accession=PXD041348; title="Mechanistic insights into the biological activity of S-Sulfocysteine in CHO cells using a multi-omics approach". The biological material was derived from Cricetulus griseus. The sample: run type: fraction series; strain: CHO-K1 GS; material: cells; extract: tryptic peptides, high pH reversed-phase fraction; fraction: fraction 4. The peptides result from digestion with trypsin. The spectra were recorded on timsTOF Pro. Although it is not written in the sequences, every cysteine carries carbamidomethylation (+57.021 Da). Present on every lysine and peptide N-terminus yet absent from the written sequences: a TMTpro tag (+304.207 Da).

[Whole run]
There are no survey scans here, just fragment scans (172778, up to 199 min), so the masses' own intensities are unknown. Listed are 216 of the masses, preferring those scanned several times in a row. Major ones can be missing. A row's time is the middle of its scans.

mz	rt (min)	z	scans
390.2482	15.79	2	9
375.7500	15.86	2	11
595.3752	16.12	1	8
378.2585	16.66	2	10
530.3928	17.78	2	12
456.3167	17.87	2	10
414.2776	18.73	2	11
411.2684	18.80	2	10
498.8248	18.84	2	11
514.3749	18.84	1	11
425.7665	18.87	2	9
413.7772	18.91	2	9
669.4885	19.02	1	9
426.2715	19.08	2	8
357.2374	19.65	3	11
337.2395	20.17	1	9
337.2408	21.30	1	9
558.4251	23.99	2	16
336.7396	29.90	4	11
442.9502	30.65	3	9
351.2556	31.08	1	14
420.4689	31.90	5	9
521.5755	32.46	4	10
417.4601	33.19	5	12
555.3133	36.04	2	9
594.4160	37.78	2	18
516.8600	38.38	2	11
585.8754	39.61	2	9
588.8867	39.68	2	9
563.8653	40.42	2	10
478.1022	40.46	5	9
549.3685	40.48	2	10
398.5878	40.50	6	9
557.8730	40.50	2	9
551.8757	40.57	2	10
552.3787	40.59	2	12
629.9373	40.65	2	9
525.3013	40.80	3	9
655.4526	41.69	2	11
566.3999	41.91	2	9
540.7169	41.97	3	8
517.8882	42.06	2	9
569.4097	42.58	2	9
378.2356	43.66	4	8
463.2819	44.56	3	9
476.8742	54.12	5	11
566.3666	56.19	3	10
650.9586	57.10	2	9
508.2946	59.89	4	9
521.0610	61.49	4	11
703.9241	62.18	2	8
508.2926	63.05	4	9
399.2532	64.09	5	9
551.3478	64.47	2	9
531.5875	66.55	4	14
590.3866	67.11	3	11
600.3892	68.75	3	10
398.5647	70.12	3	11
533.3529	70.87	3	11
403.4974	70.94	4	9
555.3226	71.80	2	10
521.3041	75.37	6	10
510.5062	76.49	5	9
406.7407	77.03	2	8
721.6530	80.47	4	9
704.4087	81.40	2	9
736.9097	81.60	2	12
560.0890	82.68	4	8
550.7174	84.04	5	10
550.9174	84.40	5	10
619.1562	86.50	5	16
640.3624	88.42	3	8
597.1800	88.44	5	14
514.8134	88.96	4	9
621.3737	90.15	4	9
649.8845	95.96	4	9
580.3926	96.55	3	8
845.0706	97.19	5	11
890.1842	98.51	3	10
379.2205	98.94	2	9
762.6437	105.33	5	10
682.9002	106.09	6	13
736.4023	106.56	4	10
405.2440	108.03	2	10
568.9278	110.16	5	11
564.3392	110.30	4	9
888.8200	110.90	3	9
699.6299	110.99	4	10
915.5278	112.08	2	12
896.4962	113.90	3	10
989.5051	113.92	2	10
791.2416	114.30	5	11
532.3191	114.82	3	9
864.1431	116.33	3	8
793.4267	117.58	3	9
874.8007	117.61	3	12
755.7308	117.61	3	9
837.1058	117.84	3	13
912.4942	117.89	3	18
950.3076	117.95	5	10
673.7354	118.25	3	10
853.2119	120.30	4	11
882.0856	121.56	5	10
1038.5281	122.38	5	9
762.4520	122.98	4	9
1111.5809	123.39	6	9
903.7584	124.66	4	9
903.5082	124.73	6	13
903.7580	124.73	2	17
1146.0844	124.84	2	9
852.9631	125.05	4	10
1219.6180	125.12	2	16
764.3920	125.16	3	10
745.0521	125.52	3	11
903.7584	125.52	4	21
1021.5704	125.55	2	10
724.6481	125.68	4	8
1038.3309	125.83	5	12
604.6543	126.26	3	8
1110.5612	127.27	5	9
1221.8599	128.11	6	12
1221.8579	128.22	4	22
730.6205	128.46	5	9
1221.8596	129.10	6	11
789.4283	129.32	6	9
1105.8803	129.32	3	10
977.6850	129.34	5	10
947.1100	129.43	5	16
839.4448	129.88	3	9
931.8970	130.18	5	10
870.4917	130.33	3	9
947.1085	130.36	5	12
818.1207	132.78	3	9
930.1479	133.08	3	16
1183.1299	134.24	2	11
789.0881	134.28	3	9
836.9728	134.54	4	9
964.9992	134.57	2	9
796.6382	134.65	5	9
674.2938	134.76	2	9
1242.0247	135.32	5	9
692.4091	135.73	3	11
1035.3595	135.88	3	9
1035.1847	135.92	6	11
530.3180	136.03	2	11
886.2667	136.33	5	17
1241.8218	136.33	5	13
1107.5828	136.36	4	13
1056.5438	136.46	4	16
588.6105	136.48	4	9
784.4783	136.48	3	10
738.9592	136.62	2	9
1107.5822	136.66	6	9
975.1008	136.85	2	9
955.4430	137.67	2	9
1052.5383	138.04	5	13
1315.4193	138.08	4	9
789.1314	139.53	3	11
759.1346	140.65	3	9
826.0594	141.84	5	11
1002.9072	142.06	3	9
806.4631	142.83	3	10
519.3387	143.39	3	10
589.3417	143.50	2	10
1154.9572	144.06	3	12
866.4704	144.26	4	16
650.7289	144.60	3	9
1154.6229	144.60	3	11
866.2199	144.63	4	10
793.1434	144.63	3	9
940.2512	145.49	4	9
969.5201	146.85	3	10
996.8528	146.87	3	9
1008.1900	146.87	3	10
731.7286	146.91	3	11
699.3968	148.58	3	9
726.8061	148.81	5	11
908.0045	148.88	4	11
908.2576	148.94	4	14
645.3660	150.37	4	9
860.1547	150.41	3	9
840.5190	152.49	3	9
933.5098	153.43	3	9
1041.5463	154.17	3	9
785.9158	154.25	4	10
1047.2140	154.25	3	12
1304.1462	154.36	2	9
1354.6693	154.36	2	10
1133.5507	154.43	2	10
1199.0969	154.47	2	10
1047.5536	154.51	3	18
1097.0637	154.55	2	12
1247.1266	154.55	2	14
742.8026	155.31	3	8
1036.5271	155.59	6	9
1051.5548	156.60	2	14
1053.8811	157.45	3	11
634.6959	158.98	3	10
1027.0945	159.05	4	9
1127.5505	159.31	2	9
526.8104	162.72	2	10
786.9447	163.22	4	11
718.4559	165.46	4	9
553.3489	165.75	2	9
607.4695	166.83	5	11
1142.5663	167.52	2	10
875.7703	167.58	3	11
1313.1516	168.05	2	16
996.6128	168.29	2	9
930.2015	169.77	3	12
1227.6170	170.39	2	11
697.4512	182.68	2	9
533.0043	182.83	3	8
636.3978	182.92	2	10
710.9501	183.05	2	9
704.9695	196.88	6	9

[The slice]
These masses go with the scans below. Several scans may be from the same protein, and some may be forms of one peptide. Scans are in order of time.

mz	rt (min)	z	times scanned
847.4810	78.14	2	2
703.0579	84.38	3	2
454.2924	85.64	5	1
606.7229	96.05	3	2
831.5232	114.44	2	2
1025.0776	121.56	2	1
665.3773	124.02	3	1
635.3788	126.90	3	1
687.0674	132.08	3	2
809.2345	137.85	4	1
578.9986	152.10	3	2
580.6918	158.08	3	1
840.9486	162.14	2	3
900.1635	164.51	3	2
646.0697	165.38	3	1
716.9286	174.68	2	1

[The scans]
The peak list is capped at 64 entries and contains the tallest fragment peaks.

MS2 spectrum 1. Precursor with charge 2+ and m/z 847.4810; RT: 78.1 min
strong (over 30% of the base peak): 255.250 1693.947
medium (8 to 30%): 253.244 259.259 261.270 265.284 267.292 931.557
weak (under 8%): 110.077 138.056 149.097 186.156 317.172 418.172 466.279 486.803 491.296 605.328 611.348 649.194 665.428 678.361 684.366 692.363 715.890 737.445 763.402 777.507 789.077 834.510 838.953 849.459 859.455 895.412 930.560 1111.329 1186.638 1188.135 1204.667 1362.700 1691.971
Leading candidate: WNSAPPASAGK
Chance of being right: 0.90
Source protein: Metadherin (Mtdh, A0A8C2QFL3)
Fragment annotation:
  466.279 y7^2+
  491.296 b1
  605.328 b2
  692.363 b3
  737.445 y5
  763.402 b4
  834.510 y6
  838.953 precursor-NH3^2+
  931.557 y7
  1186.638 b9
  1693.947 precursor

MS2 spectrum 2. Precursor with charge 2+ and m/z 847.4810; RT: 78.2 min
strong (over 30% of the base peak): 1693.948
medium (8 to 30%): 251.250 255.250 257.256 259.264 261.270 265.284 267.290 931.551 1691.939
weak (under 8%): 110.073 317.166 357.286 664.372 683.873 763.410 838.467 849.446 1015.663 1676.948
Leading candidate: WNSAPPASAGK
Chance of being right: 0.60
Source protein: Metadherin (Mtdh, A0A8C2QFL3), if the peptide is right
Fragment annotation:
  664.372 a3
  763.410 b4
  838.467 precursor-H2O^2+
  931.551 y7
  1693.948 precursor

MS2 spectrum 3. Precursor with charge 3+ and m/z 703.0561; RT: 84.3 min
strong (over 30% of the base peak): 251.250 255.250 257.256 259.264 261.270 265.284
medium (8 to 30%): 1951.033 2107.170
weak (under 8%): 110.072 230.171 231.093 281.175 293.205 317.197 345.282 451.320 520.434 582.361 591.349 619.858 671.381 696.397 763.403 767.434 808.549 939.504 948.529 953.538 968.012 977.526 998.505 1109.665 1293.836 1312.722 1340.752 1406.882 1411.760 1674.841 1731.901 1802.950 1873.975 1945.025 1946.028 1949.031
Leading candidate: AKWDACANMK
Chance of being right: 0.90
Source protein: Lysophospholipid acyltransferase 5 (Lpcat3, A0A8C2MIT4)
Fragment annotation:
  451.320 y1
  582.361 y2
  696.397 y3
  763.403 b8^2+
  767.434 y4
  808.549 b2
  998.505 y6
  1109.665 b4
  1312.722 a6
  1340.752 b6
  1411.760 b7
  1731.901 y9

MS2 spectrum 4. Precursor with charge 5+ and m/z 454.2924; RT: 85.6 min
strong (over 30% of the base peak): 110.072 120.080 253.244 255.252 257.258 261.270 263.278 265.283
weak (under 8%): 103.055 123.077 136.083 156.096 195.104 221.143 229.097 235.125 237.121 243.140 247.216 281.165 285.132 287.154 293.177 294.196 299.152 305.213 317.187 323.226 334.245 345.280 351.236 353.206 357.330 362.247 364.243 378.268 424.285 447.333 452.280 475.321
Leading candidate: none found

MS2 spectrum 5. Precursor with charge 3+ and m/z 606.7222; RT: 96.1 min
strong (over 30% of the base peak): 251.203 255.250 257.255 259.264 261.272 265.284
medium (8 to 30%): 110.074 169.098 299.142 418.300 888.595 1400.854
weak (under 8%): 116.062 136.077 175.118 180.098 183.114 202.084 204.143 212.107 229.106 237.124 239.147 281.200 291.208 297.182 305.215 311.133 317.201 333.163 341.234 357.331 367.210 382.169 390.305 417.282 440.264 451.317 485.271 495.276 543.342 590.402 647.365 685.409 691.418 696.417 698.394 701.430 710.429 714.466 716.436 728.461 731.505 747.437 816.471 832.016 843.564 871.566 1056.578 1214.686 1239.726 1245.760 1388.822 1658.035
Leading candidate: IPNSTIPALKR
Chance of being right: 0.90
Source protein: Lysophospholipid acyltransferase 5 (Lpcat3, A0A8C2MIT4)
Fragment annotation:
  175.118 y1
  305.215 cleaved tag
  390.305 a1
  418.300 b1
  590.402 y2-NH3
  716.436 b4
  871.566 y5-NH3
  888.595 y5
  1400.854 y10

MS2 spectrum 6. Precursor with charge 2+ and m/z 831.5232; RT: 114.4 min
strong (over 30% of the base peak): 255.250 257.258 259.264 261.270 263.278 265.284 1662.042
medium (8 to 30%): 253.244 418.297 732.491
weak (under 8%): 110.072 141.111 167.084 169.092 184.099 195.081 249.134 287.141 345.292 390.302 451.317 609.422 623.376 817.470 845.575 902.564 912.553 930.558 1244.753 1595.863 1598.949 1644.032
Compared with scan 5, the neutral mass is about 156.11 Da lighter. Shared peaks include that scan's b1. Moved by the same mass: scan 5's y5 to 732.491 (y4 here), y10 to 1244.753 (y9 here).
Leading candidate: IPNSTIPALK
Chance of being right: 0.90
Source protein: Lysophospholipid acyltransferase 5 (Lpcat3, A0A8C2MIT4)
Fragment annotation:
  390.302 a1
  418.297 b1
  451.317 y1
  732.491 y4
  817.470 b5
  845.575 y5
  902.564 a6
  930.558 b6
  1244.753 y9
  1662.042 precursor

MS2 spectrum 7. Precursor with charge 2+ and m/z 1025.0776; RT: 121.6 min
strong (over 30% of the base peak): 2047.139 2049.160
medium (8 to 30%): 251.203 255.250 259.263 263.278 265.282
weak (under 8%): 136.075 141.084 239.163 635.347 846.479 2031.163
Leading candidate: LSYVGNNFGTGALK
Chance of being right: 0.60
Source protein: Polymerase (RNA) I polypeptide E (Polr1e, A0A8C2QDS2), if the peptide is right
Fragment annotation:
  136.075 imm Y
  2049.160 precursor

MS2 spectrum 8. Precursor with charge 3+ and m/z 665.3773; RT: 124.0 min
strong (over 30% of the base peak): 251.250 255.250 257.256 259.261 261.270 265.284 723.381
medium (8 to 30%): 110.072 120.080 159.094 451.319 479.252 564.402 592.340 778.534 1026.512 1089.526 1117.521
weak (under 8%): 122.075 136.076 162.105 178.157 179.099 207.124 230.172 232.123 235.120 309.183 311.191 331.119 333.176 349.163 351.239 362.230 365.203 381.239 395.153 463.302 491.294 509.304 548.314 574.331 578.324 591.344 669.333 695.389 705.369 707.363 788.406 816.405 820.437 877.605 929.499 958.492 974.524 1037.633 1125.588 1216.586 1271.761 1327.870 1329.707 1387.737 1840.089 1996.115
Leading candidate: WTMPHCVLTLK
Chance of being right: 0.99
Source protein: Lysophospholipid acyltransferase 5 (Lpcat3, A0A8C2MIT4)
Fragment annotation:
  110.072 imm H
  159.094 imm W
  451.319 y1
  463.302 a1
  479.252 b5^2+
  491.294 b1
  564.402 y2
  574.331 b2-H2O
  592.340 b2
  695.389 a3
  705.369 b3-H2O
  723.381 b3
  778.534 y4
  820.437 b4
  877.605 y5
  1037.633 y6
  1089.526 a6
  1117.521 b6
  1216.586 b7

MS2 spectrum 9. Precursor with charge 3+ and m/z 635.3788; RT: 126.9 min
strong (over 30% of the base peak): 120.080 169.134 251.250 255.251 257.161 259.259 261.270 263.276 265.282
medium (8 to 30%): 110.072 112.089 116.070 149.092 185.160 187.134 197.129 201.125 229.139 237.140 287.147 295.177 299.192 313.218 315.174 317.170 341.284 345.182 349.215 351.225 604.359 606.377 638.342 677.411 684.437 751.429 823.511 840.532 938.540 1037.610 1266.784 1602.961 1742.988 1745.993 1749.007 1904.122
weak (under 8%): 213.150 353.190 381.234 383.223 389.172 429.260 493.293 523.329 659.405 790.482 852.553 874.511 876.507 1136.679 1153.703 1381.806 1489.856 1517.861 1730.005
Leading candidate: AFDLVVDRPVTLVR
Chance of being right: 0.99
Source protein: NADH dehydrogenase [ubiquinone] 1 beta subcomplex subunit 10 (Ndufb10, G3HBP7)
Fragment annotation:
  120.080 imm F
  257.161 y2-NH3
  638.342 b3
  684.437 y6
  751.429 b4
  823.511 y7-NH3
  840.532 y7
  938.540 y8-NH3
  1037.610 y9-NH3
  1136.679 y10-NH3
  1153.703 y10
  1266.784 y11
  1381.806 y12
  1489.856 a11
  1517.861 b11
  1730.005 b13
  1904.122 precursor

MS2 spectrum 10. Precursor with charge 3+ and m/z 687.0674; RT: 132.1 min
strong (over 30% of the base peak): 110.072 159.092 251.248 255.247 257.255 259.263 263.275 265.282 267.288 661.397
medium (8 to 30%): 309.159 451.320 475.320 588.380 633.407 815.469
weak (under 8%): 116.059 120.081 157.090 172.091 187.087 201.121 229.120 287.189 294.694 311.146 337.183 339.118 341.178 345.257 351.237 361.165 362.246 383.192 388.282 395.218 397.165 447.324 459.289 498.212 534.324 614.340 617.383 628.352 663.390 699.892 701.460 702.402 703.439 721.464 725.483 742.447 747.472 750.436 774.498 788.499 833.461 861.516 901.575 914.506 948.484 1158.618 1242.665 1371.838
Leading candidate: GLWPGVEDLSLHK
Chance of being right: 0.99
Source protein: Lysophospholipid acyltransferase 5 (Lpcat3, A0A8C2MIT4)
Fragment annotation:
  110.072 imm H
  159.092 imm W
  294.694 y2^2+
  351.237 y3^2+
  383.192 int PGVE
  447.324 a2
  451.320 y1
  475.320 b2
  588.380 y2
  614.340 y8-NH3^2+
  633.407 a3
  661.397 b3
  699.892 y10^2+
  701.460 y3
  788.499 y4
  815.469 b5
  901.575 y5
  1158.618 b8

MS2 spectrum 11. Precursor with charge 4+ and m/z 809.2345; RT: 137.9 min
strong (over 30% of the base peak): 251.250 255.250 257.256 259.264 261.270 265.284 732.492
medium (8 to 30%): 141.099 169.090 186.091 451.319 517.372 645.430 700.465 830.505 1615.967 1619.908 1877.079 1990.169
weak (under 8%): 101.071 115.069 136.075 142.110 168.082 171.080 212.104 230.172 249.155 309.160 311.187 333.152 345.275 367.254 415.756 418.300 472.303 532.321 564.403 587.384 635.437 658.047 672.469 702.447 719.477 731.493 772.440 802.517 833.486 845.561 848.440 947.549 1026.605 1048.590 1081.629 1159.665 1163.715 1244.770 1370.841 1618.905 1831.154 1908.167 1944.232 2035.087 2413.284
Against scan 6, this peptide measures about 1571.88 Da heavier. Recurring here: that scan's b1, y1, y4 and y9.
Leading candidate: LVQGQLTDMPGKIPNSTIPALK
Chance of being right: 0.99
Source protein: Lysophospholipid acyltransferase 5 (Lpcat3, A0A8C2MIT4)
Fragment annotation:
  101.071 imm Q
  418.300 b1
  451.319 y1
  517.372 b2
  564.403 y2
  635.437 y3
  645.430 b3
  702.447 b4
  732.492 y4
  830.505 b5
  1159.665 b8
  1244.770 y9
  1877.079 b12
  1944.232 y13
  1990.169 b13

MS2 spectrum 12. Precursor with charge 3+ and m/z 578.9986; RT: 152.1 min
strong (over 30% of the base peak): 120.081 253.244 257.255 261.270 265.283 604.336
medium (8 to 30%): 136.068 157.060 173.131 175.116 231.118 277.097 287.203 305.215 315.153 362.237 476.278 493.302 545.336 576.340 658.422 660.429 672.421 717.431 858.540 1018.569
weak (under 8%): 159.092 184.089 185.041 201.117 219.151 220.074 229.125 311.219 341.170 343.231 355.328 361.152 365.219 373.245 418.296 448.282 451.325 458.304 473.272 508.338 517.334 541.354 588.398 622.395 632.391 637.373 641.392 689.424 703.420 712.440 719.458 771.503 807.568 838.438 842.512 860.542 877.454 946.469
Leading candidate: GNQLCSLISGIIR
Chance of being right: 0.99
Source protein: mRNA export factor GLE1 (Gle1, A0A8C2N7I1)
Fragment annotation:
  175.116 y1
  305.215 cleaved tag
  361.152 int LCS
  362.237 b1
  448.282 a2
  458.304 y4
  476.278 b2
  545.336 y5
  576.340 a3
  604.336 b3
  641.392 y6-NH3
  658.422 y6
  689.424 a4
  717.431 b4
  771.503 y7
  858.540 y8
  877.454 b5
  946.469 b6-H2O
  1018.569 y9

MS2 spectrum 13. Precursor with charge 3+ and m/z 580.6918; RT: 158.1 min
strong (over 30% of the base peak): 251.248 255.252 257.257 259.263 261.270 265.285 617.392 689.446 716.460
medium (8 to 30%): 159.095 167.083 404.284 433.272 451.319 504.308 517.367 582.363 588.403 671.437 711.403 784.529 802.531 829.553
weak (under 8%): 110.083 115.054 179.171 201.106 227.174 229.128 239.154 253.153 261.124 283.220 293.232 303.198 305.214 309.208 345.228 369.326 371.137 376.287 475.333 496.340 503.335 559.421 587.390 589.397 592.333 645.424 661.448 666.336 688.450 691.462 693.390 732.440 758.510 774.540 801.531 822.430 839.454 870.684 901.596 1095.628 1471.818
Leading candidate: VLATLVQEMK
Chance of being right: 0.99
Source protein: [histone H3]-lysine(4) N-methyltransferase (Setd1a, A0A9J7JHN1)
Fragment annotation:
  305.214 cleaved tag
  376.287 a1
  404.284 b1
  451.319 y1
  517.367 b2
  582.363 y2
  588.403 b3
  671.437 b4-H2O
  689.446 b4
  693.390 y3-H2O
  711.403 y3
  774.540 a5
  784.529 b5-H2O
  802.531 b5
  822.430 y4-NH3
  839.454 y4
  901.596 b6

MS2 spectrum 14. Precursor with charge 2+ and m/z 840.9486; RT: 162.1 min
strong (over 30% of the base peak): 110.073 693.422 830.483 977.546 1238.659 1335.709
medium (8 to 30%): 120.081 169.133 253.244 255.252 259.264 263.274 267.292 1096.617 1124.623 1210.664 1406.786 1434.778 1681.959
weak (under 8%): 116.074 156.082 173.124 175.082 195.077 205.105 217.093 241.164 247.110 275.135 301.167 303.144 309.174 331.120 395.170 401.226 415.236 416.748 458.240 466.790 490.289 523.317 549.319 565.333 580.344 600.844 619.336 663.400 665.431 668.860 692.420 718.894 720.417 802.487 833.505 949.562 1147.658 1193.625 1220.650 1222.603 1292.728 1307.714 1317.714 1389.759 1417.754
Leading candidate: no peptide assigned

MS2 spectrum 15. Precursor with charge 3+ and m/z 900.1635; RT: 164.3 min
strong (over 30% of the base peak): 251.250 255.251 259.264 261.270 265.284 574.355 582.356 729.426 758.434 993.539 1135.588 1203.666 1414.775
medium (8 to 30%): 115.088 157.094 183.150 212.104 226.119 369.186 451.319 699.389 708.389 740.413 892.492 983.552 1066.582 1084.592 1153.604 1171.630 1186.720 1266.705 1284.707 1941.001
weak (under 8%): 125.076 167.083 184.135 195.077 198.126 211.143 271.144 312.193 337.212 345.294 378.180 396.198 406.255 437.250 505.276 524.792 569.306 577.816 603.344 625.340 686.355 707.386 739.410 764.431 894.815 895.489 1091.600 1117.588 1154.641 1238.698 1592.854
Leading candidate: TPAPSPQTSLPNPITYFMK
Chance of being right: 0.99
Source protein: NADH dehydrogenase [ubiquinone] 1 beta subcomplex subunit 10 (Ndufb10, G3HBP7)
Fragment annotation:
  183.150 int LP-CO
  211.143 int LP
  212.104 int PN
  226.119 int PQ
  312.193 int PIT
  406.255 b1
  451.319 y1
  574.355 b3
  582.356 y2
  729.426 y3
  740.413 b5-H2O
  758.434 b5
  764.431 y10^2+
  892.492 y4
  983.552 b7
  993.539 y5
  1066.582 b8-H2O
  1084.592 b8
  1153.604 b9-H2O
  1171.630 b9
  1203.666 y7
  1266.705 b10-H2O
  1284.707 b10
  1414.775 y9
  1592.854 b13

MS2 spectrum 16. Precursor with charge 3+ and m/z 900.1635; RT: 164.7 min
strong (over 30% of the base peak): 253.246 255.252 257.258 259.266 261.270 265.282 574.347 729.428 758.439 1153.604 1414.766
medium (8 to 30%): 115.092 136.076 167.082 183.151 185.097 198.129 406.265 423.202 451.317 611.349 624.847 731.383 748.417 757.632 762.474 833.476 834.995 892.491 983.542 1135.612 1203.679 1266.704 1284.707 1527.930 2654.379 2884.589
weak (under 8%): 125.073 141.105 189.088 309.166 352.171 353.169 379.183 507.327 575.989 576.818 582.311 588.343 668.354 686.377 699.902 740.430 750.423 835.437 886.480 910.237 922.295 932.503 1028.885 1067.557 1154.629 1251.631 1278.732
The same precursor as scan 15 and at about the same time. The peaks in common include that scan's b5, b7, b10, y1, y3, y4, y7 and y9.
Leading candidate: TPAPSPQTSLPNPITYFMK
Chance of being right: 0.99
Source protein: NADH dehydrogenase [ubiquinone] 1 beta subcomplex subunit 10 (Ndufb10, G3HBP7)
Fragment annotation:
  136.076 imm Y
  406.265 b1
  451.317 y1
  574.347 b3
  729.428 y3
  740.430 b5-H2O
  758.439 b5
  892.491 y4
  983.542 b7
  1067.557 b8-NH3
  1153.604 b9-H2O
  1203.679 y7
  1266.704 b10-H2O
  1284.707 b10
  1414.766 y9

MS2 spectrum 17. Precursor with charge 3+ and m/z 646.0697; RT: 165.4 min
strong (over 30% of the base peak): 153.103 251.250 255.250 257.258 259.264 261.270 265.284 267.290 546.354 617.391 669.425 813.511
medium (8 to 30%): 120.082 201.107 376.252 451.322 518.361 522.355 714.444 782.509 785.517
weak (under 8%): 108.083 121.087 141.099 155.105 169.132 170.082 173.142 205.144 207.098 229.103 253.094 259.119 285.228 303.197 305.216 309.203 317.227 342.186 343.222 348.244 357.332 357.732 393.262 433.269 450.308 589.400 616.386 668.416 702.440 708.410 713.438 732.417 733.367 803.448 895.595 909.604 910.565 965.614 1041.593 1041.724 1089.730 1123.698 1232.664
Leading candidate: AGLAPVPMIIFAK
Chance of being right: 0.99
Source protein: Uroporphyrinogen decarboxylase (Urod, G3GYQ9)
Fragment annotation:
  120.082 imm F
  121.087 imm F iso1
  305.216 cleaved tag
  342.186 int PMI
  376.252 b1
  433.269 b2
  451.322 y1
  518.361 a3
  522.355 y2
  546.354 b3
  589.400 a4
  617.391 b4
  669.425 y3
  714.444 b5
  782.509 y4
  785.517 a6
  813.511 b6
  895.595 y5
  910.565 b7
  1041.593 b8
  1123.698 y7

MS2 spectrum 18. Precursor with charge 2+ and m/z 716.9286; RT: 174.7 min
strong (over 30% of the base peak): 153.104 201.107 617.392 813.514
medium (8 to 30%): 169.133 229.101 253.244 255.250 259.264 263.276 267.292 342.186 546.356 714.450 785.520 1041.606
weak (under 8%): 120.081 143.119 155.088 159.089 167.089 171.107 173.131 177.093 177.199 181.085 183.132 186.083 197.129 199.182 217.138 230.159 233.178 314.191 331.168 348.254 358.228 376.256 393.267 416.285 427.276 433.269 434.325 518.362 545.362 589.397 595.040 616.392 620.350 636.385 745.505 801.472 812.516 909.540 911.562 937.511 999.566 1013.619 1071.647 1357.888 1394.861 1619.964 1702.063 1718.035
Relative to scan 17, the neutral mass is about 503.34 Da lighter. The peaks in common include that scan's b1, b2, b3, b4, b5, b6 and b8. Moved by the same mass: scan 17's y7 to 620.350 (y5 here).
Leading candidate: AGLAPVPMIIF
Chance of being right: 0.99
Source protein: Uroporphyrinogen decarboxylase (Urod, G3GYQ9)
Fragment annotation:
  120.081 imm F
  169.133 int PV-CO
  197.129 int PV
  201.107 int PM-CO
  229.101 int PM
  342.186 int PMI
  348.254 a1
  376.256 b1
  433.269 b2
  518.362 a3
  546.356 b3
  589.397 a4
  617.392 b4
  620.350 y5
  714.450 b5
  785.520 a6
  813.514 b6
  1041.606 b8

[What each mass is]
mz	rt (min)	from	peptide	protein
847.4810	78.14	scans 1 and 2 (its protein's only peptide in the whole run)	WNSAPPASAGK	Mtdh (rests on one peptide)
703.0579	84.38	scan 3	AKWDACANMK	Lpcat3
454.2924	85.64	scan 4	not assigned	-
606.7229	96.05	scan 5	IPNSTIPALKR	Lpcat3
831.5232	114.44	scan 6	IPNSTIPALK	Lpcat3
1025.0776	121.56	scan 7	LSYVGNNFGTGALK (uncertain)	Polr1e, if the peptide is right
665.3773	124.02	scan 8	WTMPHCVLTLK	Lpcat3
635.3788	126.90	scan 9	AFDLVVDRPVTLVR	Ndufb10
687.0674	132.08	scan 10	GLWPGVEDLSLHK	Lpcat3
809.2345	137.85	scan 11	LVQGQLTDMPGKIPNSTIPALK	Lpcat3
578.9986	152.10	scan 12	GNQLCSLISGIIR	Gle1
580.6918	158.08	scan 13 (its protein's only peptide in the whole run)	VLATLVQEMK	Setd1a (rests on one peptide)
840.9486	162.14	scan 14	not assigned	-
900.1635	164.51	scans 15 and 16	TPAPSPQTSLPNPITYFMK	Ndufb10
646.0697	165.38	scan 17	AGLAPVPMIIFAK	Urod
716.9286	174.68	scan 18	AGLAPVPMIIF	Urod

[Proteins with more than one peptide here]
- Scans 3, 5, 6, 8, 10 and 11: 6 peptides of Lysophospholipid acyltransferase 5 (Lpcat3, A0A8C2MIT4). These scans cover residues 18-30, 141-151, 211-233 and 311-320 of its 487 residues.
- Scans 9, 15 and 16: 2 peptides of NADH dehydrogenase [ubiquinone] 1 beta subcomplex subunit 10 (Ndufb10, G3HBP7). These scans cover residues 17-49 of its 176 residues.
- Scans 17 and 18: 2 peptides of Uroporphyrinogen decarboxylase (Urod, G3GYQ9). These scans cover residues 251-263 of its 367 residues.